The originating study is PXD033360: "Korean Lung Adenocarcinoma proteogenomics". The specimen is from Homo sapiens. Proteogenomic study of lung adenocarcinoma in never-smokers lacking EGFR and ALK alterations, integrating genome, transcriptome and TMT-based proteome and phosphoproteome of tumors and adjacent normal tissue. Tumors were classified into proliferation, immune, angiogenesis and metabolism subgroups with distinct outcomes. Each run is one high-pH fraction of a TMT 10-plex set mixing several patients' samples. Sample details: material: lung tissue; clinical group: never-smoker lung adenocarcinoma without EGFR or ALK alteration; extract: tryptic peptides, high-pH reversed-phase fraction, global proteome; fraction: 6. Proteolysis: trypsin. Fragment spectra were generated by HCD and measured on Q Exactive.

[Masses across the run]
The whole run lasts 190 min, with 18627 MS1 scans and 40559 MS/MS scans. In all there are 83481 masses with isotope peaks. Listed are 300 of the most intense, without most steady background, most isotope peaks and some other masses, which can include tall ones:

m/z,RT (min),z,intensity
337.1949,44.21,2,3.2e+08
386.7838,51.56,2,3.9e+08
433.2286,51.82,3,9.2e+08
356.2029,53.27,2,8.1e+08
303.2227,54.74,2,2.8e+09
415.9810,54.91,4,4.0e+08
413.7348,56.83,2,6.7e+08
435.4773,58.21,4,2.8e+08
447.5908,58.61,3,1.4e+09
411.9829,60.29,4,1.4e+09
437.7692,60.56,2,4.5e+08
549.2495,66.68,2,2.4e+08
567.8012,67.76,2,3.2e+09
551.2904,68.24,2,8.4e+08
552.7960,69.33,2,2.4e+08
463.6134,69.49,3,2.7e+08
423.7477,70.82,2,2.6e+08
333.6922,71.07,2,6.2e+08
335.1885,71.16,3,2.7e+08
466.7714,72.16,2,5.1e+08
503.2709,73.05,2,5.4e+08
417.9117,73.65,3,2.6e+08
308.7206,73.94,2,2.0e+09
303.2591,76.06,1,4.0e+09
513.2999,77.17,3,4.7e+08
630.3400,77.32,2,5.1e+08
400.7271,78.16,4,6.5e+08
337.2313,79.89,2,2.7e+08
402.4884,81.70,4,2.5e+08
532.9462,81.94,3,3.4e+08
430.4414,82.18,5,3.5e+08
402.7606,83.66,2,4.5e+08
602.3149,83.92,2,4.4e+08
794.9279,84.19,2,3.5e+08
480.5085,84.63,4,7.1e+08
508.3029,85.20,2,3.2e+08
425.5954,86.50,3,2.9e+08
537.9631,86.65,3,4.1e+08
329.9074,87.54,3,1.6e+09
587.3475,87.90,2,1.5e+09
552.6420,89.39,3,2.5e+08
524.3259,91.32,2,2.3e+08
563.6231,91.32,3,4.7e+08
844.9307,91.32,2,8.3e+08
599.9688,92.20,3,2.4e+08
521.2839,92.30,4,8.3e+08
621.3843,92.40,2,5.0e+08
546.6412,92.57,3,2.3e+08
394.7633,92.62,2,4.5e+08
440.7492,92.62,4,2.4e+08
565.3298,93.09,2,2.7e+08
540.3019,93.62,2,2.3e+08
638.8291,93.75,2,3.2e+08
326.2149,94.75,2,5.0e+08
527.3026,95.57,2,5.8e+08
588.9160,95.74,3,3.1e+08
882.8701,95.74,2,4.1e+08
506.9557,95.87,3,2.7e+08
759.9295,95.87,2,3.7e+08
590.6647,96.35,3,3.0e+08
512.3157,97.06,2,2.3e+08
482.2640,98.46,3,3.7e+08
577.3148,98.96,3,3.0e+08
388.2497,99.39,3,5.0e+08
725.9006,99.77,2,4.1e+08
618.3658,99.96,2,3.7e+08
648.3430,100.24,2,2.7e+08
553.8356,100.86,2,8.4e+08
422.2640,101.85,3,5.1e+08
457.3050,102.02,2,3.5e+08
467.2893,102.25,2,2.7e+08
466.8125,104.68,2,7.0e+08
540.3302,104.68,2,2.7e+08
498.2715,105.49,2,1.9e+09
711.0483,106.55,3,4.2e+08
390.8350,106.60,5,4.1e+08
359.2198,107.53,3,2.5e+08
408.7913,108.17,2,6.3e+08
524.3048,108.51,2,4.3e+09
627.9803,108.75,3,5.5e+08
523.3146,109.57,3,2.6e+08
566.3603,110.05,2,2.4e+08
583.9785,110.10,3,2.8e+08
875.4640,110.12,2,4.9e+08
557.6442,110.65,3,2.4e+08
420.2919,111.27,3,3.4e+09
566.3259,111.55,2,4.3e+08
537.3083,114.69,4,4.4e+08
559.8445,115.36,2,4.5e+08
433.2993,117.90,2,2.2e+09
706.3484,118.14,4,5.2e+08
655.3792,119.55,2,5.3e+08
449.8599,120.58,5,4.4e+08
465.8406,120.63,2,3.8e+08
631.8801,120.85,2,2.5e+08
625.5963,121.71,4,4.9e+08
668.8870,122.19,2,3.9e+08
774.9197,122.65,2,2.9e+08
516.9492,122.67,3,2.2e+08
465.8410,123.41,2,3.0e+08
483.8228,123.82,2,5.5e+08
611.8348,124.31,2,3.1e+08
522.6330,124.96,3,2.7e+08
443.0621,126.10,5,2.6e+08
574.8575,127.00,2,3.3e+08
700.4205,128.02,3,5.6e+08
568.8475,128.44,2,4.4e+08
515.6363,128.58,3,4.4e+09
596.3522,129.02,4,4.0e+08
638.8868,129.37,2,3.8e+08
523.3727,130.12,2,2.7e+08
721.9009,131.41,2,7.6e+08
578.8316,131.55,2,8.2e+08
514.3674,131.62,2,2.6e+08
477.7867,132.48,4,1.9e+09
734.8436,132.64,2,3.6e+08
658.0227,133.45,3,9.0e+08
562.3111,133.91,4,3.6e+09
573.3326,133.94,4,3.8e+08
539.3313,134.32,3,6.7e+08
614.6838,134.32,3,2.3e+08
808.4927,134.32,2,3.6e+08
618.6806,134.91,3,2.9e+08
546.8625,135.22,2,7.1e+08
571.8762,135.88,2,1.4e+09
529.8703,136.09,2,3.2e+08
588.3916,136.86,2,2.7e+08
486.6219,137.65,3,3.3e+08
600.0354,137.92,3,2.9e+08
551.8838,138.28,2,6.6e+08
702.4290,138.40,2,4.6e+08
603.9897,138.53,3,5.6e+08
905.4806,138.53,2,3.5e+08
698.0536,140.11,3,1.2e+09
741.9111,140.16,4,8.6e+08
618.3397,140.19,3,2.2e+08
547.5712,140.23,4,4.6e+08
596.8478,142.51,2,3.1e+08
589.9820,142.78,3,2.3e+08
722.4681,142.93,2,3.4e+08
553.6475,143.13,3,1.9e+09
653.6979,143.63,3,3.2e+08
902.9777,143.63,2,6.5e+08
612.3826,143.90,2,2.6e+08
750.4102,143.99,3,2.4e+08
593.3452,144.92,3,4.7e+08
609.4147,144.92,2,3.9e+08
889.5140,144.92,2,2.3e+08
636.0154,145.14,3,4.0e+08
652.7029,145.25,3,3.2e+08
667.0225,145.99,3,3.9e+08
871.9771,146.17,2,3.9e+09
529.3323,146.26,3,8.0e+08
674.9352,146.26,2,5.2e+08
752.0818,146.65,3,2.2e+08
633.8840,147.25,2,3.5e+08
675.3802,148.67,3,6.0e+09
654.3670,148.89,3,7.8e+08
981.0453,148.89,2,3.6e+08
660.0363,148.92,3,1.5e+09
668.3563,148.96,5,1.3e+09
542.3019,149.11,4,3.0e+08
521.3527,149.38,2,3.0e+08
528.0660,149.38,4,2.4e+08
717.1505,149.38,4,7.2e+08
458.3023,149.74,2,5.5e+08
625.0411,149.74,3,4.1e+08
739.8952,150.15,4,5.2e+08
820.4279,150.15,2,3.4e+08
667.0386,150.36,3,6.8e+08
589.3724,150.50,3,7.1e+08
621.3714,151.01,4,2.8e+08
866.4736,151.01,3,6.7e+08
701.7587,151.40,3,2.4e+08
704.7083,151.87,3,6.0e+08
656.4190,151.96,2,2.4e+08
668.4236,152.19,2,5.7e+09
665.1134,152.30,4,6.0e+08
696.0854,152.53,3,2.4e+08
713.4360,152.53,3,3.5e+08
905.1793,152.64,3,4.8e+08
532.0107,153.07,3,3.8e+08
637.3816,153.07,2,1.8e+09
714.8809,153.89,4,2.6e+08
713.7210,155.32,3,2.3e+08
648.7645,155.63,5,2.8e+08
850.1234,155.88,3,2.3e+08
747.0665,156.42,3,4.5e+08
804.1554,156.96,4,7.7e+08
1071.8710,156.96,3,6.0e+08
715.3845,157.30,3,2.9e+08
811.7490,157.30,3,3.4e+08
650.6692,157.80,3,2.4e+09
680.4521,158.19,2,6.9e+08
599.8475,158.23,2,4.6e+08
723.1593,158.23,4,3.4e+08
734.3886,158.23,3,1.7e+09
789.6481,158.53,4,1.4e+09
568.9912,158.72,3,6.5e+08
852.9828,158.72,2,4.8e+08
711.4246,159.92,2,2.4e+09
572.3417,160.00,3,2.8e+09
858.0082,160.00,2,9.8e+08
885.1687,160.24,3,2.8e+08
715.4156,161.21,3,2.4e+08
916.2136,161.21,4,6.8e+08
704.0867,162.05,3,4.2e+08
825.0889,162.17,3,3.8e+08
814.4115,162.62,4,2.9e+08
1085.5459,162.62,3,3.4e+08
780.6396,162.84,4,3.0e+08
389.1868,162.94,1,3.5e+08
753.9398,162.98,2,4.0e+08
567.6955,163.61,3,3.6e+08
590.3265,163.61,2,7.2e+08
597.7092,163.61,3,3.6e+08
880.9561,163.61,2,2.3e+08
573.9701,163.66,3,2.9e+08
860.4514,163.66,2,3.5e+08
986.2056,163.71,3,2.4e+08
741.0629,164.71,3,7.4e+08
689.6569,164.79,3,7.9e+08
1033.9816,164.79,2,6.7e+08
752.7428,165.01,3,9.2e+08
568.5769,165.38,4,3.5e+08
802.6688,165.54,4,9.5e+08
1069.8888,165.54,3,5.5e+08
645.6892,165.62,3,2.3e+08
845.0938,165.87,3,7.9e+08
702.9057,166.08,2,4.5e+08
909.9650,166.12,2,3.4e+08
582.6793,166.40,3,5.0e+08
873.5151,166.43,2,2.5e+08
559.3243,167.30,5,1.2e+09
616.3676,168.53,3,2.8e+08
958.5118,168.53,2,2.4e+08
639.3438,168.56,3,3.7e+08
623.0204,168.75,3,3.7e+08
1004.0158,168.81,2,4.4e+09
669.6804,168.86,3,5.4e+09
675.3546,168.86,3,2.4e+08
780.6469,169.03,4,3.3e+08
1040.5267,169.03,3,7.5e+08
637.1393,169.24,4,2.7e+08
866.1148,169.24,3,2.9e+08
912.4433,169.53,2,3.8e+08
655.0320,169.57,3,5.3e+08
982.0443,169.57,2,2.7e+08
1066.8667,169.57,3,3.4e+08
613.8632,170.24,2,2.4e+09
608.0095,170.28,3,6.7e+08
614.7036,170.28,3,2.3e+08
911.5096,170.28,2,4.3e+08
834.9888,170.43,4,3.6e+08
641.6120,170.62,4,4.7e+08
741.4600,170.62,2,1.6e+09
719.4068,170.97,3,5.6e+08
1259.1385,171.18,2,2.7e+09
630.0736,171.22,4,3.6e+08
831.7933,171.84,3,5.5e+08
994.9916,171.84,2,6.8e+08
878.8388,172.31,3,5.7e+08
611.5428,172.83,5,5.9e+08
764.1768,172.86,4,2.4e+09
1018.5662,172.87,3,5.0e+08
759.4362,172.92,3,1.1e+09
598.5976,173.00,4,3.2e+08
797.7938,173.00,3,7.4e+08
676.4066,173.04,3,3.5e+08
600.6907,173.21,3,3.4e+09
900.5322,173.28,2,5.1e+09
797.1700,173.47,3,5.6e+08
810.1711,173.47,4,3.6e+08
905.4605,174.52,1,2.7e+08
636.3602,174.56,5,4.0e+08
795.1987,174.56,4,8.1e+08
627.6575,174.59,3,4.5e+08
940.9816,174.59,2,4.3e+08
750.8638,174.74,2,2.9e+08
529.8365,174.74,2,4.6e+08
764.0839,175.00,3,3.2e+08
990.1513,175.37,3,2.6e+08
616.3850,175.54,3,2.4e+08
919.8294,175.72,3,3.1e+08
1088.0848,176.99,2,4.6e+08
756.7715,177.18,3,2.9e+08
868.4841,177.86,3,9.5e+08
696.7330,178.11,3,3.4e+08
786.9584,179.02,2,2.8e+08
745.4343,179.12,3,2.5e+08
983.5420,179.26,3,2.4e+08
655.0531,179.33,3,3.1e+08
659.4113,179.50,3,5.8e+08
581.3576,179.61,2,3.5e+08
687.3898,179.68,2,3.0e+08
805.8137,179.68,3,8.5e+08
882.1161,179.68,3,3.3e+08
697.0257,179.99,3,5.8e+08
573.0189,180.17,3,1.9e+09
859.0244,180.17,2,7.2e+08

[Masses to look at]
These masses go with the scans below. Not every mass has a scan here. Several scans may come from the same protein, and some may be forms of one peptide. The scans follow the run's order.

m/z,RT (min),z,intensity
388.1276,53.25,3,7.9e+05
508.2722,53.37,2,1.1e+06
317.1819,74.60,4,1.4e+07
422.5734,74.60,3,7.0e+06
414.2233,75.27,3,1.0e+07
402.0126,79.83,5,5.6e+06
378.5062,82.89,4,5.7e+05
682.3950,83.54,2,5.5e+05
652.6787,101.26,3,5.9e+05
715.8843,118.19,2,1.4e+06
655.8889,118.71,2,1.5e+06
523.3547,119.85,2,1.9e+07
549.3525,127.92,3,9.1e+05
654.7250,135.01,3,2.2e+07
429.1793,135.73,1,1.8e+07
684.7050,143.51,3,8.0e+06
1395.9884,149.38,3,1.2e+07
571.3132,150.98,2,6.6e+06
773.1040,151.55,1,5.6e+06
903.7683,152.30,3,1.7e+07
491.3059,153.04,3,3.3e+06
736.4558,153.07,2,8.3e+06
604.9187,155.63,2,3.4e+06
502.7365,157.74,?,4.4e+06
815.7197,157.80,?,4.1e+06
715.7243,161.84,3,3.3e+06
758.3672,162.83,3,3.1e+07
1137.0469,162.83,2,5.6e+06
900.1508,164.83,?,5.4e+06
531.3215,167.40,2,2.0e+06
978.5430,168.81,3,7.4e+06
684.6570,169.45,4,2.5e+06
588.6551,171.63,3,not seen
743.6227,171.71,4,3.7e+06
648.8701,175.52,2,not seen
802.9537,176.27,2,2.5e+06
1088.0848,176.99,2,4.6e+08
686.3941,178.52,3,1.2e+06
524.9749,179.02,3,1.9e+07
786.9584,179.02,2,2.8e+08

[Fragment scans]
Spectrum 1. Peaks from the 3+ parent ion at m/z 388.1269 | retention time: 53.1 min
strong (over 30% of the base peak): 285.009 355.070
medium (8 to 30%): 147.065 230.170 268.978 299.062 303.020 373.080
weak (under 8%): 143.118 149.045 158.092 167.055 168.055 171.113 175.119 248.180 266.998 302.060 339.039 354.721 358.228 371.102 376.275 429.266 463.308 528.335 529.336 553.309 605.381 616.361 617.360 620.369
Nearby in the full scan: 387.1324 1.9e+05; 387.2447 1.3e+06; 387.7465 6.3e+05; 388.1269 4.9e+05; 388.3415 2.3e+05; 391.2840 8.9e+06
Best hit: unassigned

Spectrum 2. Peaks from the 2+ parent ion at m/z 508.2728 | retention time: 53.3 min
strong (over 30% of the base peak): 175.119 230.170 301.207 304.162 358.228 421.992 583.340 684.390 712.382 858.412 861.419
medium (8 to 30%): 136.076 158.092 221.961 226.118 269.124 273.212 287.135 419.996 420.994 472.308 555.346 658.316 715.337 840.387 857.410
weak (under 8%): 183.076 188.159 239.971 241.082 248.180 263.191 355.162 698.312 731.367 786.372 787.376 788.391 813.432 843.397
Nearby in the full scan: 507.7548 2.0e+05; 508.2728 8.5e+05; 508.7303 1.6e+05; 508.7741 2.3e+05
Best hit: (+229.16)-AGPQEER
Chance of being right: 0.98
Assigned peaks: 175.12 (y1+) | 304.16 (y2+) | 358.23 (b2+) | 712.38 (b5+) | 230.17 (tag ion) | 583.34 (b4+) | 301.21 (b1+) | 684.39 (a5+) | 158.09 (y1-NH3+) | 555.35 (a4+) | 715.34 (y6+) | 273.21 (a1+) | 287.14 (y2-NH3+) | 658.32 (y5+) | 226.12 (int(PQ)) | 355.16 (int(PQE)) | 698.31 (y6-NH3+)

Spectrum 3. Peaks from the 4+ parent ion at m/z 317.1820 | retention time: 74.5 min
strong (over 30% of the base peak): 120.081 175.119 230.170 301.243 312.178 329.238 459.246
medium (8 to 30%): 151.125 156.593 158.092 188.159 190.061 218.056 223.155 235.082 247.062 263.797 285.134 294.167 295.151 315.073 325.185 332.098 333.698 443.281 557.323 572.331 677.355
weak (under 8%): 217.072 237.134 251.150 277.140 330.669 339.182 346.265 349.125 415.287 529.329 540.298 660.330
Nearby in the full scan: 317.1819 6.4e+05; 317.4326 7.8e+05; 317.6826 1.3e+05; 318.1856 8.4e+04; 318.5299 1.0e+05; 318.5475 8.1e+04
Best hit: (+229.16)-VNNHLFHR
Chance of being right: 0.99
Assigned peaks: 230.17 (tag ion) | 175.12 (y1+) | 120.08 (immonium F) | 312.18 (y2+) | 459.25 (y3+) | 329.24 (b1+) | 301.24 (a1+) | 443.28 (b2+) | 572.33 (y4+) | 557.32 (b3+) | 156.59 (y2++) | 285.13 (int(FH)) | 295.15 (y2-NH3+) | 158.09 (y1-NH3+) | 294.17 (y2-H2O+) | 677.36 (b4-NH3+) | 223.16 (int(HL-CO)) | 251.15 (int(HL)) | 540.30 (b3-NH3+) | 237.13 (y5+++) | 415.29 (a2+) | 529.33 (a3+) | 339.18 (b4-NH3++)

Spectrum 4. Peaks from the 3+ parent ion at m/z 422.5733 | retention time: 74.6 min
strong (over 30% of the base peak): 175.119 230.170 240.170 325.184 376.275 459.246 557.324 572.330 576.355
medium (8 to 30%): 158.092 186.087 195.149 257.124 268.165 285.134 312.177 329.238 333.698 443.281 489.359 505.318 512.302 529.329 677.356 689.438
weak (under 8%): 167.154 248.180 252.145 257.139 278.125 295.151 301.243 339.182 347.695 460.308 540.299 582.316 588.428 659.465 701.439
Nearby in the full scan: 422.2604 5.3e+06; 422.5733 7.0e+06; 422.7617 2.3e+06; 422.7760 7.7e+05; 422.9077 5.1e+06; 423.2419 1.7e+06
Same neutral mass as scan 3, in a different charge state and at about the same time. Shared peaks include that scan's b1+, b2+, b3+, y1+, y2+, y3+ and y4+.
Best hit: (+229.16)-VNNHLFHR
Chance of being right: 0.99
Assigned peaks: 557.32 (b3+) | 459.25 (y3+) | 175.12 (y1+) | 230.17 (tag ion) | 572.33 (y4+) | 443.28 (b2+) | 529.33 (a3+) | 158.09 (y1-NH3+) | 285.13 (int(FH)) | 329.24 (b1+) | 677.36 (b4-NH3+) | 312.18 (y2+) | 295.15 (y2-NH3+) | 347.70 (b4++) | 339.18 (b4-NH3++) | 301.24 (a1+) | 257.14 (int(FH-CO)) | 540.30 (b3-NH3+)

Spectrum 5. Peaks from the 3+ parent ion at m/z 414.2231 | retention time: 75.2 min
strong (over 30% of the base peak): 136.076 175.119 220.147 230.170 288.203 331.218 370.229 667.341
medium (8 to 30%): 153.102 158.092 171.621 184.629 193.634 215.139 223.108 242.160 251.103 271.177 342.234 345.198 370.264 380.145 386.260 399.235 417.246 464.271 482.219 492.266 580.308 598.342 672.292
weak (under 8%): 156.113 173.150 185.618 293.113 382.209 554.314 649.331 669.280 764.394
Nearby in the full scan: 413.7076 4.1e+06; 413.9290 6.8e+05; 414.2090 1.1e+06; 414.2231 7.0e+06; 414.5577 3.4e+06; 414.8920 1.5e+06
Best hit: no peptide assigned

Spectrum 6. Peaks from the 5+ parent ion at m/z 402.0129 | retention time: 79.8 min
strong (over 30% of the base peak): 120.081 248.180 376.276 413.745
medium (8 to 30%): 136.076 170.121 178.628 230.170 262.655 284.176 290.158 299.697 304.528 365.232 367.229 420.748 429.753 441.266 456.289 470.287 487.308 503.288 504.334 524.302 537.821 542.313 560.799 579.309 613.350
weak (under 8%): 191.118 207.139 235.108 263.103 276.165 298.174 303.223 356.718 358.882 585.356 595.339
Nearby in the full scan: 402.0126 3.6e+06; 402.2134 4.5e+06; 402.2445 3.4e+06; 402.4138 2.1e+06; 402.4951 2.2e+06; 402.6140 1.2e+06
Best hit: no peptide assigned

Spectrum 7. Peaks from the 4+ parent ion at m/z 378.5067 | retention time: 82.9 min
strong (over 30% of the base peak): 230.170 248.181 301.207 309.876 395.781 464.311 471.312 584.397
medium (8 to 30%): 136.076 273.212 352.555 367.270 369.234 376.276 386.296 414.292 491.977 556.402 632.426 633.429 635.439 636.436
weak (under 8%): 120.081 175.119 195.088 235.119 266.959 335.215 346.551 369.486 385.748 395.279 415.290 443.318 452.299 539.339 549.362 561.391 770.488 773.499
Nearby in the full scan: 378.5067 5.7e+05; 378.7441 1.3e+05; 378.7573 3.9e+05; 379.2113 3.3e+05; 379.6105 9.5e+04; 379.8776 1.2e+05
Best hit: (+229.16)-ALGLHGK(+229.16)K(+229.16)
Chance of being right: 0.99
Assigned peaks: 471.31 (b3+) | 395.78 (y3++) | 230.17 (tag ion) | 464.31 (y4++) | 584.40 (b4+) | 309.88 (y4+++) | 301.21 (b1+) | 376.28 (y1+) | 556.40 (a4+) | 414.29 (b2+) | 273.21 (a1+) | 367.27 (y2++) | 386.30 (a2+) | 415.29 (int(GK(+229.16))) | 443.32 (a3+) | 549.36 (y6++) | 195.09 (int(HG))

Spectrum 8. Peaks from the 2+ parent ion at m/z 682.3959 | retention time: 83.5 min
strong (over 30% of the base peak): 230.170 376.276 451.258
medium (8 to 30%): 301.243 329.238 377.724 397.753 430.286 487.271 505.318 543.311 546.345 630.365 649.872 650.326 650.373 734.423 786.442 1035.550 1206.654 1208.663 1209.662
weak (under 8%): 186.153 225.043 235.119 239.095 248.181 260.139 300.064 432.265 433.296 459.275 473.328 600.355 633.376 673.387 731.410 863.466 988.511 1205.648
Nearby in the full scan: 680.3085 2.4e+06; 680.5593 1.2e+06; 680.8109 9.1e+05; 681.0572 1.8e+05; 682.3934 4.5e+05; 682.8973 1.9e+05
Best hit: (+229.16)-VTAETQEK(+229.16)
Chance of being right: 0.99
Assigned peaks: 230.17 (tag ion) | 376.28 (y1+) | 329.24 (b1+) | 1035.55 (y7+) | 301.24 (a1+) | 630.37 (b4+) | 430.29 (b2+) | 734.42 (y4+) | 505.32 (y2+) | 863.47 (y5+) | 673.39 (precursor-H2O++) | 633.38 (y3+) | 988.51 (b7+) | 473.33 (a3+) | 731.41 (b5+)

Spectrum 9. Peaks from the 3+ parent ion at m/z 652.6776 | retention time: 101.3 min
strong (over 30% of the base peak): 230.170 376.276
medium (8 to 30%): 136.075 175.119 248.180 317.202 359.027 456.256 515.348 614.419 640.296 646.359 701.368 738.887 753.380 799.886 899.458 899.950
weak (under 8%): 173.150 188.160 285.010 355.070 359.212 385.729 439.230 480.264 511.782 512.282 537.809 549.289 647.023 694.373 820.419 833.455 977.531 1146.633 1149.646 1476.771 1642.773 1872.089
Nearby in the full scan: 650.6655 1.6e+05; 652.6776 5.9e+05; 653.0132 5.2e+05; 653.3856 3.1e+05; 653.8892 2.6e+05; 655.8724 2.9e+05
Best hit: (+229.16)-SYC(+57.02)LENEEAVRK(+229.16)
Chance of being right: 0.99
Assigned peaks: 230.17 (tag ion) | 376.28 (y1+) | 456.26 (int(EAVR)) | 136.08 (immonium Y) | 640.30 (b3+) | 753.38 (b4+) | 738.89 (y10++) | 614.42 (y3-NH3+) | 515.35 (y2-NH3+) | 317.20 (b1+) | 820.42 (y11++) | 537.81 (y7++) | 480.26 (b2+) | 1476.77 (y10+)

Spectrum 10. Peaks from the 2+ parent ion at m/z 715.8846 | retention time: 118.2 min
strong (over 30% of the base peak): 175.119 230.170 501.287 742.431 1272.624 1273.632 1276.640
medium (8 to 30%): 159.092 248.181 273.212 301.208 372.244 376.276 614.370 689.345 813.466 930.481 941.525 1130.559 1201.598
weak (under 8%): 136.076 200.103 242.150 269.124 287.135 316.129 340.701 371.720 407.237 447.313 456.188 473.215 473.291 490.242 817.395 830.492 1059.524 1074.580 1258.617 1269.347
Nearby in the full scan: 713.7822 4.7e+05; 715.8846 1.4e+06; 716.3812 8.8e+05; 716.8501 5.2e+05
Best hit: (+229.16)-AAELQAQWER
Chance of being right: 0.99
Assigned peaks: 230.17 (tag ion) | 501.29 (b3+) | 175.12 (y1+) | 742.43 (b5+) | 273.21 (a1+) | 1130.56 (y9+) | 614.37 (b4+) | 301.21 (b1+) | 813.47 (b6+) | 159.09 (immonium W) | 941.53 (b7+) | 930.48 (y7+) | 372.24 (b2+) | 473.29 (a3+) | 817.40 (y6+) | 473.22 (y3-NH3+) | 316.13 (int(WE)) | 287.14 (y2-NH3+) | 490.24 (y3+) | 200.10 (int(QA)) | 1059.52 (y8+) | 242.15 (int(LQ))

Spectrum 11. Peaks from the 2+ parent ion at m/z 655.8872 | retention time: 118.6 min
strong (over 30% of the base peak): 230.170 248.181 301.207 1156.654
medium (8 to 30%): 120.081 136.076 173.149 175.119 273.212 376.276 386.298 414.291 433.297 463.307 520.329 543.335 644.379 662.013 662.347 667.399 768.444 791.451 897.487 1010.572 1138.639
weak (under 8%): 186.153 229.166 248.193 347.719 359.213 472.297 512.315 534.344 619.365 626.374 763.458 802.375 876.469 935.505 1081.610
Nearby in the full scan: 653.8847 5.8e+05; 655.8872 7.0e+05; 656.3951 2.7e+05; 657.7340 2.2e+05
Best hit: (+229.16)-AIETFSGK(+229.16)
Chance of being right: 0.99
Assigned peaks: 230.17 (tag ion) | 301.21 (b1+) | 376.28 (y1+) | 273.21 (a1+) | 543.34 (b3+) | 414.29 (b2+) | 520.33 (y3+) | 433.30 (y2+) | 667.40 (y4+) | 768.44 (y5+) | 644.38 (b4+) | 897.49 (y6+) | 1010.57 (y7+) | 120.08 (immonium F) | 386.30 (a2+) | 791.45 (b5+) | 763.46 (a5+) | 935.51 (b7+) | 626.37 (b4-H2O+)

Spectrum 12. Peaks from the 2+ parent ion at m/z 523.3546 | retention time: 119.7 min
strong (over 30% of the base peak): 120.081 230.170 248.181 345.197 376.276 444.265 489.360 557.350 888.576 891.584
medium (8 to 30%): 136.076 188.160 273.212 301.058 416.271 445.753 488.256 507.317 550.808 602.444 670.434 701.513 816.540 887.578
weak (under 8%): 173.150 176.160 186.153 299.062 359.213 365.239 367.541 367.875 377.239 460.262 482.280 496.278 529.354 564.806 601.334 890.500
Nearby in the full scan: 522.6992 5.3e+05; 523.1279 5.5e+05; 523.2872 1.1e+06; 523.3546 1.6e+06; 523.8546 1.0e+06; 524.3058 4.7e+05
Best hit: no confident match

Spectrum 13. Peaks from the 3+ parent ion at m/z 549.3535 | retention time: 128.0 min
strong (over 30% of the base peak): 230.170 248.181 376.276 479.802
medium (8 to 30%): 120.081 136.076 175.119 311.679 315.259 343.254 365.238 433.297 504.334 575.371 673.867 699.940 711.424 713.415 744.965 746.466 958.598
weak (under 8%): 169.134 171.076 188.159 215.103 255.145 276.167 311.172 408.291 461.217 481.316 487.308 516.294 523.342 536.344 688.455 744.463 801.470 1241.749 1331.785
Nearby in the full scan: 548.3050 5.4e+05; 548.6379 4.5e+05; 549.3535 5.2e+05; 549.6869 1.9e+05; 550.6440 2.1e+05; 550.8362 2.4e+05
Best hit: (+229.16)-LK(+229.16)EELAQK(+229.16)
Chance of being right: 0.99
Assigned peaks: 230.17 (tag ion) | 479.80 (b4++) | 376.28 (y1+) | 575.37 (y3+) | 958.60 (b4+) | 343.25 (b1+) | 504.33 (y2+) | 315.26 (a1+) | 487.31 (y2-NH3+) | 688.46 (y4+) | 536.34 (b5++)

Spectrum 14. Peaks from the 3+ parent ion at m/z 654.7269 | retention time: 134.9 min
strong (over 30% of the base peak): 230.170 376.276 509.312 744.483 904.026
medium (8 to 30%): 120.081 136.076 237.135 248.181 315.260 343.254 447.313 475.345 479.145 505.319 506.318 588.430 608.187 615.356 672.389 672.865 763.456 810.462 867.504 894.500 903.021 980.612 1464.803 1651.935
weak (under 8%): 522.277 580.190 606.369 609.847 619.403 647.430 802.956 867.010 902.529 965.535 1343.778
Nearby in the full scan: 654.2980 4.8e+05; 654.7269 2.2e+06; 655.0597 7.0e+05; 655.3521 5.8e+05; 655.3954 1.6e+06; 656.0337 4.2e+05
Best hit: (+229.16)-IYISGMAPRPSLAK(+229.16)
Chance of being right: 0.99
Assigned peaks: 230.17 (tag ion) | 376.28 (y1+) | 744.48 (y5+) | 343.25 (b1+) | 506.32 (b2+) | 810.46 (y13++) | 315.26 (a1+) | 763.46 (b5+) | 894.50 (b6+) | 447.31 (y2+) | 136.08 (immonium Y) | 980.61 (y7-NH3+) | 672.39 (y11++) | 1343.78 (y11+) | 965.54 (b7+) | 609.85 (b9++) | 619.40 (b3+) | 647.43 (y4+)

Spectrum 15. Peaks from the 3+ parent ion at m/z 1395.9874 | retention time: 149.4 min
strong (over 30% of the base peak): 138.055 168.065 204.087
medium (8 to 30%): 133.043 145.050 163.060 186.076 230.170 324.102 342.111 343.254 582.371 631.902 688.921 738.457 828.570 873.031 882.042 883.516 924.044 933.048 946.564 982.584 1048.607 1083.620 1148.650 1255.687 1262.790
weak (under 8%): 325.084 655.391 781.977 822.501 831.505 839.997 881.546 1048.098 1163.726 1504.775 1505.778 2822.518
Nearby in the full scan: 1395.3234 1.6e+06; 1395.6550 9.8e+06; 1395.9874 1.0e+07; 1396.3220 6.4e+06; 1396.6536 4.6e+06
Best hit: not identified

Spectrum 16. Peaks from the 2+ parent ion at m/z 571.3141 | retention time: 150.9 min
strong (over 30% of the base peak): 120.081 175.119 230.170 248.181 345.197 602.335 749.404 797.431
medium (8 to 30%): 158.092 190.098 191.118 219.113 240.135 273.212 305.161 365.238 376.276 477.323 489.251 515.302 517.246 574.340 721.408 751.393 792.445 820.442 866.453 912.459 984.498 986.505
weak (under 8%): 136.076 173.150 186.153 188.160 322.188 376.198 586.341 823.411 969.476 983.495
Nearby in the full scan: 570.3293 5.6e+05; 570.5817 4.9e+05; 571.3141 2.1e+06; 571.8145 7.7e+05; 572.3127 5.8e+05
Best hit: (+229.16)-N(+0.98)GSLFAFR
Chance of being right: 0.99
Assigned peaks: 797.43 (y7+) | 345.20 (b1+) | 120.08 (immonium F) | 230.17 (tag ion) | 175.12 (y1+) | 602.34 (b4+) | 749.40 (b5+) | 820.44 (b6+) | 305.16 (y2-NH3+) | 574.34 (a4+) | 489.25 (b3+) | 158.09 (y1-NH3+) | 721.41 (a5+) | 191.12 (int(FA-CO)) | 219.11 (int(FA)) | 792.45 (a6+) | 376.20 (y3-NH3+) | 322.19 (y2+)

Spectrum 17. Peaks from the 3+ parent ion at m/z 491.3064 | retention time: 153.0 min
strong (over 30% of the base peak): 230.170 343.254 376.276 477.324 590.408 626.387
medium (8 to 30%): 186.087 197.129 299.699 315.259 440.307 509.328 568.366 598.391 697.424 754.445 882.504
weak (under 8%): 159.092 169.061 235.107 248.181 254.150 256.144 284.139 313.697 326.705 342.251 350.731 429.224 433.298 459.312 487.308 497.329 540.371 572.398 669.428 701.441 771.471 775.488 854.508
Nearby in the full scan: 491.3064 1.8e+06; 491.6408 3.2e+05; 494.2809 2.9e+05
Best hit: (+229.16)-LPWAGQLTK(+229.16)
Chance of being right: 0.99
Assigned peaks: 477.32 (y2+) | 343.25 (b1+) | 230.17 (tag ion) | 376.28 (y1+) | 626.39 (b3+) | 590.41 (y3+) | 315.26 (a1+) | 697.42 (b4+) | 598.39 (a3+) | 186.09 (int(GQ)) | 440.31 (b2+) | 754.45 (b5+) | 882.50 (b6+) | 284.14 (int(PW)) | 669.43 (a4+) | 256.14 (int(PW-CO)) | 459.31 (y2-H2O+) | 854.51 (a6+) | 572.40 (y3-H2O+) | 701.44 (y4-NH3+) | 159.09 (immonium W) | 775.49 (y5+) | 350.73 (y4-H2O++)

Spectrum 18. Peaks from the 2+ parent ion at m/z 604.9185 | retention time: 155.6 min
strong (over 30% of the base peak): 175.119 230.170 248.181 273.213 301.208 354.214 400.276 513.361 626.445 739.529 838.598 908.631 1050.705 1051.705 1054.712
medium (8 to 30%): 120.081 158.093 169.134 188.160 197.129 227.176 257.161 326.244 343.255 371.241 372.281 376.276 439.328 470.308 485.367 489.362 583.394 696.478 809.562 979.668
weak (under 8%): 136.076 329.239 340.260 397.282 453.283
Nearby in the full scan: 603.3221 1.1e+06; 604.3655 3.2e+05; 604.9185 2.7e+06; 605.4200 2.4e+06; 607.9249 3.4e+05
Best hit: (+229.16)-AVIILVPVR
Chance of being right: 0.99
Assigned peaks: 230.17 (tag ion) | 626.45 (b4+) | 739.53 (b5+) | 513.36 (b3+) | 175.12 (y1+) | 301.21 (b1+) | 400.28 (b2+) | 354.21 (y3-NH3+) | 908.63 (y8+) | 838.60 (b6+) | 273.21 (a1+) | 371.24 (y3+) | 809.56 (y7+) | 169.13 (int(VP-CO)) | 197.13 (int(VP)) | 696.48 (y6+) | 372.28 (a2+) | 583.39 (y5+) | 158.09 (y1-NH3+) | 470.31 (y4+) | 257.16 (y2-NH3+) | 326.24 (int(VII)) | 227.18 (int(II)) | 485.37 (a3+) | 439.33 (int(VIIL)) | 453.28 (y4-NH3+) | 340.26 (int(IIL))

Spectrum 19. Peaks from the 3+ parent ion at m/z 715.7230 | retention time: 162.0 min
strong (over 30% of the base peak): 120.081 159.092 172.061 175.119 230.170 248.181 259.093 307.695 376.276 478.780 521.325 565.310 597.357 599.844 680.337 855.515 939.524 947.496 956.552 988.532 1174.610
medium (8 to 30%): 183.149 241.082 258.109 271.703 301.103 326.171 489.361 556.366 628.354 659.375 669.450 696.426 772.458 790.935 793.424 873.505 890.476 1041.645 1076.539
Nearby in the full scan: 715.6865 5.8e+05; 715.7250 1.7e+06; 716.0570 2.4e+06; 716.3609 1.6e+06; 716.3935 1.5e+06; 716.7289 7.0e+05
Best hit: (+229.16)-IRDVWGIEGPIDAAFTR
Chance of being right: 0.99
Assigned peaks: 565.31 (y5+) | 230.17 (tag ion) | 680.34 (y6+) | 175.12 (y1+) | 307.70 (b3++) | 159.09 (immonium W) | 478.78 (b6++) | 947.50 (y9+) | 597.36 (b3-NH3+) | 120.08 (immonium F) | 956.55 (b6+) | 599.84 (b8++) | 939.52 (b6-NH3+) | 628.35 (b9++) | 890.48 (y8+) | 1076.54 (y10+) | 790.94 (b12++) | 793.42 (y7+) | 696.43 (b4-NH3+) | 326.17 (int(PID)) | 258.11 (int(DAA))

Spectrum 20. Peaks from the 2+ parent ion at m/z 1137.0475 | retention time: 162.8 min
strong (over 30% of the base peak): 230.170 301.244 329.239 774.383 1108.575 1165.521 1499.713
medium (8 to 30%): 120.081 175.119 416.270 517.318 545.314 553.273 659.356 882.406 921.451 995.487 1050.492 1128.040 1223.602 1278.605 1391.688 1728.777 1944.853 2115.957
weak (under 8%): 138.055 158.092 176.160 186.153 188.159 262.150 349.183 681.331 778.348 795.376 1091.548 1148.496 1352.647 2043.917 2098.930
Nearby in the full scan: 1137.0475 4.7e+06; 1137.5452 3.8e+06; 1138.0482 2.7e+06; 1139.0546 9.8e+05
Best hit: (+229.16)-VSENDFEDLLSNQGFSSR
Chance of being right: 0.99
Assigned peaks: 230.17 (tag ion) | 1108.58 (y10+) | 774.38 (b5+) | 1165.52 (b8+) | 329.24 (b1+) | 301.24 (a1+) | 1499.71 (y13+) | 545.31 (b3+) | 882.41 (y8+) | 416.27 (b2+) | 1944.85 (y17+) | 1278.61 (b9+) | 175.12 (y1+) | 553.27 (y5+) | 659.36 (b4+) | 1223.60 (y11+) | 517.32 (a3+) | 1050.49 (b7+) | 1128.04 (precursor-H2O++) | 995.49 (y9+) | 1391.69 (b10+) | 1728.78 (y15+) | 921.45 (b6+) | 120.08 (immonium F) | 795.38 (y7+) | 1352.65 (y12+) | 158.09 (y1-NH3+) | 778.35 (y7-NH3+) | 1091.55 (y10-NH3+) | 1148.50 (b8-NH3+) | 262.15 (y2+) | 349.18 (y3+) | 681.33 (y6+)

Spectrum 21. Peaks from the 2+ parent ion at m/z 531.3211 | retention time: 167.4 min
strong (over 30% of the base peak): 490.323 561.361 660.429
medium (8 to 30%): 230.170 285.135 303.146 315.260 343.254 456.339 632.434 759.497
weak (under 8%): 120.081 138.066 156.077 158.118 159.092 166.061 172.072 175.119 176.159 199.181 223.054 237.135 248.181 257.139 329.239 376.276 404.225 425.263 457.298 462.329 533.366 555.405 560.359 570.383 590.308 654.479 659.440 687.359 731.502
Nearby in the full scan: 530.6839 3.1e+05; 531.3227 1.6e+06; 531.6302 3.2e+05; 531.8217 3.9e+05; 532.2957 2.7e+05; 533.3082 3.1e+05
Best hit: (+229.16)-LFAVVHF
Chance of being right: 0.90
Assigned peaks: 561.36 (b3+) | 660.43 (b4+) | 490.32 (b2+) | 343.25 (b1+) | 303.15 (y2+) | 230.17 (tag ion) | 759.50 (b5+) | 632.43 (a4+) | 285.14 (y2-H2O+) | 315.26 (a1+) | 533.37 (a3+) | 120.08 (immonium F) | 731.50 (a5+) | 237.14 (int(VH)) | 462.33 (a2+)

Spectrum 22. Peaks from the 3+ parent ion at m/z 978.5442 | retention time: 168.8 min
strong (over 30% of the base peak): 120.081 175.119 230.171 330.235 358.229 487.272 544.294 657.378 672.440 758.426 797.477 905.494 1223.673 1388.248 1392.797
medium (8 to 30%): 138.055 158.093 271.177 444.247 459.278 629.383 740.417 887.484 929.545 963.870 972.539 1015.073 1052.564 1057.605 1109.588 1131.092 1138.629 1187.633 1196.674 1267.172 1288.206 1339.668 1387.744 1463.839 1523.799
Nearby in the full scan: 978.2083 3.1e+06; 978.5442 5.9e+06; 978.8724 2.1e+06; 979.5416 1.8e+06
Best hit: (+229.16)-QEGLTFFGTELAPVRQQELASLLR via the M+1 peak
Chance of being right: 0.99
Assigned peaks: 175.12 (y1+) | 230.17 (tag ion) | 905.49 (b6+) | 1392.80 (y12-NH3+) | 758.43 (b5+) | 358.23 (b1+) | 120.08 (immonium F) | 487.27 (b2+) | 657.38 (b4+) | 330.24 (a1+) | 1223.67 (y22++) | 544.29 (b3+) | 797.48 (y14++) | 672.44 (y6+) | 1339.67 (b10+) | 1052.56 (b7+) | 740.42 (b5-H2O+) | 1057.61 (y9+) | 1288.21 (y23++) | 629.38 (a4+) | 271.18 (y2-NH3+) | 972.54 (precursor-NH3+++) | 158.09 (y1-NH3+) | 1109.59 (b8+) | 1463.84 (y13-NH3+) | 1138.63 (y20++) | 1523.80 (b12+) | 887.48 (b6-H2O+) | 459.28 (a2+) | 929.55 (y8+) | 1196.67 (y10-NH3+) | 1187.63 (b19++) | 1131.09 (b18++)

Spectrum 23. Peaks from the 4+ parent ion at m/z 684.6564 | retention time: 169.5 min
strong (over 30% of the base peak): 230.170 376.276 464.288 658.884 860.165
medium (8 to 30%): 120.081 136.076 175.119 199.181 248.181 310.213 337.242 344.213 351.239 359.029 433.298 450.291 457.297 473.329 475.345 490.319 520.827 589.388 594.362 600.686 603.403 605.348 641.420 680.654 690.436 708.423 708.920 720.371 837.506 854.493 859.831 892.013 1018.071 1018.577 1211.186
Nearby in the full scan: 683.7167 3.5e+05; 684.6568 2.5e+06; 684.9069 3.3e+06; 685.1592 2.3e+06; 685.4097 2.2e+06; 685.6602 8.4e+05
Best hit: (+229.16)-NK(+229.16)PEIFEVIRDVFTVNK(+229.16)
Chance of being right: 0.99
Assigned peaks: 230.17 (tag ion) | 376.28 (y1+) | 658.88 (b7++) | 464.29 (b4++) | 490.32 (y2+) | 120.08 (immonium F) | 351.24 (b2++) | 1018.58 (y15++ M+1) | 708.92 (b8++ M+1) | 690.44 (y4+) | 837.51 (y5+) | 589.39 (y3+) | 708.42 (b8++) | 344.21 (b1+) | 1018.07 (y15++) | 892.01 (b11-NH3++) | 594.36 (b6++) | 600.69 (b11+++) | 520.83 (b5++)

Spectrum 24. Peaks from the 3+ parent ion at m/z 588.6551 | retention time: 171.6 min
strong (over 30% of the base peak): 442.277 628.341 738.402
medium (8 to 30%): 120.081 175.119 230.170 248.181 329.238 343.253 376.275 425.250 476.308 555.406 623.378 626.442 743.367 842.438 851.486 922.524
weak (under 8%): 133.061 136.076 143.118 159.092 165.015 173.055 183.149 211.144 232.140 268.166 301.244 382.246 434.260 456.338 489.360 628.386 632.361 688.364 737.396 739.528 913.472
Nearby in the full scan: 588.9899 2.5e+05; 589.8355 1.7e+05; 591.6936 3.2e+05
Best hit: (+229.16)-VFFDIAVDGEPLGR
Chance of being right: 0.99
Assigned peaks: 738.40 (b4+) | 442.28 (y4+) | 628.34 (y6+) | 230.17 (tag ion) | 743.37 (y7+) | 851.49 (b5+) | 329.24 (b1+) | 120.08 (immonium F) | 476.31 (b2+) | 922.52 (b6+) | 842.44 (y8+) | 425.25 (y4-NH3+) | 175.12 (y1+) | 623.38 (b3+) | 183.15 (int(PL-CO)) | 301.24 (a1+) | 232.14 (y2+) | 211.14 (int(PL)) | 268.17 (int(PLG)) | 173.06 (int(DG)) | 913.47 (y9+)

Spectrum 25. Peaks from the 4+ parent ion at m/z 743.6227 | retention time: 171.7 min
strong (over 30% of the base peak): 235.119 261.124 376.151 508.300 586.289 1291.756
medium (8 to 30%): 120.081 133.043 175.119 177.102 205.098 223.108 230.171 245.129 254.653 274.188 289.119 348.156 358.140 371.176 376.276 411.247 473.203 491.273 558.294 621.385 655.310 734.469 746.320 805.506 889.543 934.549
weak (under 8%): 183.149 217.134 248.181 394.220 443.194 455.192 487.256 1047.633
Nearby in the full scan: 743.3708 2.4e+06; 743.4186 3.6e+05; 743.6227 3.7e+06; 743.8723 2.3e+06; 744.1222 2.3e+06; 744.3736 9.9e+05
Best hit: (+42.01)-M(+15.99)YSPLC(+57.02)LTQDEFHPFIEALLPHVR
Chance of being right: 0.45
Alternatives: (+42.01)-M(+15.99)YSPIC(+57.02)LTQDEFHPFIEALLPHVR, 0.45
These differ only by I and L, which have the same mass.
Assigned peaks (best match): 508.30 (y4+) | 376.15 (b3-CH4SO+) | 1291.76 (y11+) | 235.12 (int(HP)) | 586.29 (b5-CH4SO+) | 175.12 (y1+) | 621.39 (y5+) | 491.27 (y4-NH3+) | 254.65 (y4++) | 133.04 (immonium C(cam)) | 348.16 (int(YSP)) | 805.51 (y7+) | 746.32 (b6-CH4SO+) | 411.25 (y3+) | 371.18 (int(PLC(+57.02))) | 289.12 (b2-CH4SO+) | 734.47 (y6+) | 558.29 (int(PFIEA)) | 245.13 (int(PF)) | 473.20 (b4-CH4SO+) | 120.08 (immonium F) | 934.55 (y8+) | 274.19 (y2+) | 217.13 (int(PF-CO)) | 1047.63 (y9+) | 394.22 (y3-NH3+) | 487.26 (int(PFIE))

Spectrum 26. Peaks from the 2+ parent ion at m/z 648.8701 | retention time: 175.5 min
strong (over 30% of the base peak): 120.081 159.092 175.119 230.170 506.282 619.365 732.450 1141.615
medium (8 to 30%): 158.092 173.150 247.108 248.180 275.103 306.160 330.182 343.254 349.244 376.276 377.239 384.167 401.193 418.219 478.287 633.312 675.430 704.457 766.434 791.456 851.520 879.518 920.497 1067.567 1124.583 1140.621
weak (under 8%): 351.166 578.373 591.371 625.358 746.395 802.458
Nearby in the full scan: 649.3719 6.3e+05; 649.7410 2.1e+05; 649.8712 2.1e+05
Best hit: (+229.16)-FELLFWGR
Chance of being right: 0.99
Assigned peaks: 230.17 (tag ion) | 732.45 (b4+) | 120.08 (immonium F) | 506.28 (b2+) | 619.37 (b3+) | 159.09 (immonium W) | 175.12 (y1+) | 879.52 (b5+) | 377.24 (b1+) | 791.46 (y6+) | 920.50 (y7+) | 158.09 (y1-NH3+) | 478.29 (a2+) | 401.19 (y3-NH3+) | 349.24 (a1+) | 851.52 (a5+) | 418.22 (y3+) | 704.46 (a4+) | 591.37 (a3+)

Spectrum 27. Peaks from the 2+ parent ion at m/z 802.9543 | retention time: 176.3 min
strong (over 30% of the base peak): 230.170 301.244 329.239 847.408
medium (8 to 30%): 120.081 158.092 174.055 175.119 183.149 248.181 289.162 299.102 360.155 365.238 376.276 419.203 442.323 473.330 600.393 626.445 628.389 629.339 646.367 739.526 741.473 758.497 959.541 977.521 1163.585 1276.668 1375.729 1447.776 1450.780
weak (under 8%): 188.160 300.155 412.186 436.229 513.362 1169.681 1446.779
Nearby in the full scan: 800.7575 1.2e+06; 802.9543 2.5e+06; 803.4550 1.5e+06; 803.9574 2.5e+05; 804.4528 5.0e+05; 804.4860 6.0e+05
Best hit: (+229.16)-VLGELW(+31.99)PLFGGR
Chance of being right: 0.90
Assigned peaks: 230.17 (tag ion) | 847.41 (y7-NH3+) | 301.24 (a1+) | 329.24 (b1+) | 959.54 (b6+) | 628.39 (b4+) | 120.08 (immonium F) | 1276.67 (y11+) | 646.37 (y6+) | 1163.59 (y10+) | 175.12 (y1+) | 741.47 (b5+) | 442.32 (b2+) | 600.39 (a4+) | 419.20 (y4-NH3+) | 289.16 (y3+) | 977.52 (y8+) | 629.34 (y6-NH3+) | 158.09 (y1-NH3+) | 300.16 (int(LGE)) | 436.23 (y4+) | 1169.68 (b8+)

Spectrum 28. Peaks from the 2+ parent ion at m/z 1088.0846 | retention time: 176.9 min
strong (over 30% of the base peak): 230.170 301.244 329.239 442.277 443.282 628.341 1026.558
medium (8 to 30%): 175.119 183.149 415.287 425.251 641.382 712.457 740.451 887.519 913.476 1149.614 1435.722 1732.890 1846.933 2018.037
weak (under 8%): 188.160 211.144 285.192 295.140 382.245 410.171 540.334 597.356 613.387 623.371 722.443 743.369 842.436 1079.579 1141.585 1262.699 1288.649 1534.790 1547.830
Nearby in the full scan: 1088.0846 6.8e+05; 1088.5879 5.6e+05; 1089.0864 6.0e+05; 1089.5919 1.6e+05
Against scan 24, this peptide measures about 411.21 Da heavier. Shared peaks include that scan's b1+, y1+, y4+, y6+, y7+, y8+ and y9+. Moved by the same mass: that scan's b2+ to 887.52 (b6+ here), b4+ to 1149.61 (b8+ here), b5+ to 1262.70 (b9+ here).
Best hit: (+229.16)-VNPTVFFDIAVDGEPLGR
Chance of being right: 0.99
Assigned peaks: 628.34 (y6+) | 230.17 (tag ion) | 443.28 (b2+) | 442.28 (y4+) | 329.24 (b1+) | 301.24 (a1+) | 1026.56 (y10+) | 740.45 (b5+) | 1149.61 (b8+) | 1732.89 (y16+) | 641.38 (b4+) | 425.25 (y4-NH3+) | 1435.72 (y13+) | 415.29 (a2+) | 175.12 (y1+) | 1846.93 (y17+) | 183.15 (int(PL-CO)) | 712.46 (a5+) | 887.52 (b6+) | 913.48 (y9+) | 1288.65 (y12+) | 1141.59 (y11+) | 1534.79 (y14+) | 410.17 (int(FFD)) | 743.37 (y7+) | 613.39 (a4+) | 211.14 (int(PL)) | 540.33 (b3+) | 623.37 (b4-H2O+) | 1547.83 (b12+) | 1079.58 (precursor-NH3++) | 842.44 (y8+) | 722.44 (b5-H2O+) | 1262.70 (b9+)

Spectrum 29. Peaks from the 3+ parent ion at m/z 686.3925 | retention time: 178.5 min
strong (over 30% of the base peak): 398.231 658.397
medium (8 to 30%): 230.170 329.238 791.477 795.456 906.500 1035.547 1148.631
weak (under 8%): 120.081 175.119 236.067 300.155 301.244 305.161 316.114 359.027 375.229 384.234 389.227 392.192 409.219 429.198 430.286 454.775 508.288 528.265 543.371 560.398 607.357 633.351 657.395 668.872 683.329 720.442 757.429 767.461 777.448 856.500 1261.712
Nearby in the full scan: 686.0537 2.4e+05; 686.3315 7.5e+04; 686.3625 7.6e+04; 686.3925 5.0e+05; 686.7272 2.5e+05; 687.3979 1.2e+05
Best hit: (+229.16)-VTLDHIIEDALVVSFR via the M+1 peak
Chance of being right: 0.99
Assigned peaks: 658.40 (b4+) | 398.23 (b5++) | 1148.63 (y10+) | 791.48 (y7+) | 1035.55 (y9+) | 795.46 (b5+) | 230.17 (tag ion) | 906.50 (y8+) | 329.24 (b1+) | 175.12 (y1+) | 429.20 (int(IEDA)) | 430.29 (b2+) | 607.36 (y5+) | 633.35 (b9++) | 720.44 (y6+) | 454.78 (b6++) | 543.37 (b3+) | 508.29 (y4+) | 316.11 (int(EDA)) | 767.46 (a5+) | 300.16 (int(DAL)) | 409.22 (y3+) | 120.08 (immonium F) | 301.24 (a1+) | 389.23 (b5-H2O++) | 1261.71 (y11+) | 305.16 (y2-NH3+) | 777.45 (b5-H2O+) | 668.87 (b10++) | 392.19 (y3-NH3+)

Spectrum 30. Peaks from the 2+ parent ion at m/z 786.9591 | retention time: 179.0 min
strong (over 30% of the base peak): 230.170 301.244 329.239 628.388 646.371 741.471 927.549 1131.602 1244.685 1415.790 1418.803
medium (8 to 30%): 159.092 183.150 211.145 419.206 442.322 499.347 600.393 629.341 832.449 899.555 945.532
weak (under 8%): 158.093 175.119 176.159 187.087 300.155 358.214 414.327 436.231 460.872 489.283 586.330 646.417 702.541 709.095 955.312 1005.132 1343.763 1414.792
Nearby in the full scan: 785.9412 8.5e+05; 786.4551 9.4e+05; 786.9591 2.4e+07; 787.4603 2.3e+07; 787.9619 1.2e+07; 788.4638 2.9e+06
Against scan 27, the neutral mass is about 31.99 Da lighter. Shared peaks include that scan's b1+, b2+, b4+, b5+, y1+, y4+ and y6+. Moved by the same mass: scan 27's b6+ to 927.55, y8+ to 945.53, y10+ to 1131.60, y11+ to 1244.69.
Best hit: (+229.16)-VLGELWPLFGGR
Chance of being right: 0.99
Assigned peaks: 230.17 (tag ion) | 741.47 (b5+) | 628.39 (b4+) | 329.24 (b1+) | 301.24 (a1+) | 1244.69 (y11+) | 1131.60 (y10+) | 646.37 (y6+) | 927.55 (b6+) | 159.09 (immonium W) | 832.45 (y7+) | 945.53 (y8+) | 600.39 (a4+) | 899.56 (a6+) | 442.32 (b2+) | 629.34 (y6-NH3+) | 183.15 (int(PL-CO)) | 499.35 (b3+) | 211.15 (int(PL)) | 419.21 (y4-NH3+) | 158.09 (y1-NH3+) | 436.23 (y4+) | 414.33 (a2+) | 300.16 (int(LGE)) | 358.21 (int(PLF)) | 175.12 (y1+)

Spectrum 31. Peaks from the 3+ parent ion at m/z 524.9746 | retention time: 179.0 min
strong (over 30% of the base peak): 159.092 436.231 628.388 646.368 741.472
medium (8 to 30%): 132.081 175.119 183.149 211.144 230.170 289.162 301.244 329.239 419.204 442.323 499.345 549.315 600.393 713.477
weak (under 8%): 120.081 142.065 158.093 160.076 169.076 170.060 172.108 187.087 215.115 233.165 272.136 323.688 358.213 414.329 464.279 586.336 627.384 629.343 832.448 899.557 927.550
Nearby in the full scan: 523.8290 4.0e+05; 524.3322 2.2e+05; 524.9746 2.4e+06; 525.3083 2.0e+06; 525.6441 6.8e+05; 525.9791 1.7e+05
The same neutral mass as scan 30, at another charge and at about the same time. Shared peaks include that scan's b3+, b4+, b5+, b6+, y1+, y4+, y6+ and y7+.
Best hit: (+229.16)-VLGELWPLFGGR
Chance of being right: 0.99
Assigned peaks: 628.39 (b4+) | 159.09 (immonium W) | 646.37 (y6+) | 436.23 (y4+) | 741.47 (b5+) | 600.39 (a4+) | 183.15 (int(PL-CO)) | 329.24 (b1+) | 549.32 (y5+) | 499.35 (b3+) | 211.14 (int(PL)) | 230.17 (tag ion) | 442.32 (b2+) | 713.48 (a5+) | 301.24 (a1+) | 419.20 (y4-NH3+) | 175.12 (y1+) | 289.16 (y3+) | 272.14 (y3-NH3+) | 158.09 (y1-NH3+) | 629.34 (y6-NH3+) | 323.69 (y6++) | 120.08 (immonium F) | 215.12 (y2-NH3+) | 358.21 (int(PLF)) | 899.56 (a6+) | 832.45 (y7+) | 927.55 (b6+) | 414.33 (a2+)

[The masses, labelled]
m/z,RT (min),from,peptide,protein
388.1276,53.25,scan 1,unknown,-
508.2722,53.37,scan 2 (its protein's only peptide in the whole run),(+229.16)-AGPQEER,RILP (rests on one peptide)
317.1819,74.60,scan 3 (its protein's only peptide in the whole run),(+229.16)-VNNHLFHR,PIP4K2C (rests on one peptide)
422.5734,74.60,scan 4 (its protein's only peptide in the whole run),(+229.16)-VNNHLFHR,PIP4K2C (rests on one peptide)
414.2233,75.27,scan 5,unknown,-
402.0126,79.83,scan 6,unknown,-
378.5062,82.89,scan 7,(+229.16)-ALGLHGK(+229.16)K(+229.16),ABCD3
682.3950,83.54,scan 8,(+229.16)-VTAETQEK(+229.16),GOLGA1
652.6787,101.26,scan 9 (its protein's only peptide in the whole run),(+229.16)-SYC(+57.02)LENEEAVRK(+229.16),KLHL11 (rests on one peptide)
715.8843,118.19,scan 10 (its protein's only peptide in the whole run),(+229.16)-AAELQAQWER,SPTBN2 (rests on one peptide)
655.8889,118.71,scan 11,(+229.16)-AIETFSGK(+229.16),IGF2BP1
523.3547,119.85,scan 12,unknown,-
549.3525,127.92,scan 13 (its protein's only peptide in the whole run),(+229.16)-LK(+229.16)EELAQK(+229.16),CORO2B (rests on one peptide)
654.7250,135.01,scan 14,(+229.16)-IYISGMAPRPSLAK(+229.16),VTN
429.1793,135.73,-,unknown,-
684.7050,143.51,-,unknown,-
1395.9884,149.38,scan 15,unknown,-
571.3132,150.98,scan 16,(+229.16)-N(+0.98)GSLFAFR,VTN
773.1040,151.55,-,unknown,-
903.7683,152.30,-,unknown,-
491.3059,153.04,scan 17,(+229.16)-LPWAGQLTK(+229.16),PBXIP1
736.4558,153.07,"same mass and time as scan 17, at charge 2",(+229.16)-LPWAGQLTK(+229.16),PBXIP1
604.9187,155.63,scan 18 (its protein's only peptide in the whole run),(+229.16)-AVIILVPVR,ATG4C (rests on one peptide)
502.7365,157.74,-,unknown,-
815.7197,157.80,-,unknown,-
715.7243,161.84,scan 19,(+229.16)-IRDVWGIEGPIDAAFTR,VTN
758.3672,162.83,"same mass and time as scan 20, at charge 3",(+229.16)-VSENDFEDLLSNQGFSSR,GAK
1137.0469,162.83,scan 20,(+229.16)-VSENDFEDLLSNQGFSSR,GAK
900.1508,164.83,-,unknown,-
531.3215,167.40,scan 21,(+229.16)-LFAVVHF,MRPL21
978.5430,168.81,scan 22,(+229.16)-QEGLTFFGTELAPVRQQELASLLR via the M+1 peak,PBXIP1
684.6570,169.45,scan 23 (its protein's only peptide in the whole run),(+229.16)-NK(+229.16)PEIFEVIRDVFTVNK(+229.16),UNC13B (rests on one peptide)
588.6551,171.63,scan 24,(+229.16)-VFFDIAVDGEPLGR,PPIA
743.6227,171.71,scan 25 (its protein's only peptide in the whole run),(+42.01)-M(+15.99)YSPLC(+57.02)LTQDEFHPFIEALLPHVR (I or L uncertain),NFIA (or a close relative) (rests on one peptide)
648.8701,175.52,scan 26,(+229.16)-FELLFWGR,VTN
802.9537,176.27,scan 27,(+229.16)-VLGELW(+31.99)PLFGGR,ABCD3
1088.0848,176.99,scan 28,(+229.16)-VNPTVFFDIAVDGEPLGR,PPIA
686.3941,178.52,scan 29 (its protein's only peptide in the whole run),(+229.16)-VTLDHIIEDALVVSFR via the M+1 peak,PWWP2A (rests on one peptide)
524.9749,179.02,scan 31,(+229.16)-VLGELWPLFGGR,ABCD3
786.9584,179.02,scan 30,(+229.16)-VLGELWPLFGGR,ABCD3

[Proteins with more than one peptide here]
- Scans 7, 27, 30 and 31: 2 peptides of ATP-binding cassette sub-family D member 3 (ABCD3, P28288). These scans cover residues 32-39 and 485-496 of its 659 residues.
- Scans 14, 16, 19 and 26: 4 peptides of Vitronectin (VTN, P04004). These scans cover residues 169-176, 196-212, 317-324 and 354-367 of its 478 residues.
- Scans 17 and 22: 2 peptides of Pre-B-cell leukemia transcription factor-interacting protein 1 (PBXIP1, Q96AQ6). These scans cover residues 597-620 and 626-634 of its 731 residues.
- Scans 24 and 28: 2 peptides of Peptidyl-prolyl cis-trans isomerase A (PPIA, P62937). These scans cover residues 2-19 of its 165 residues.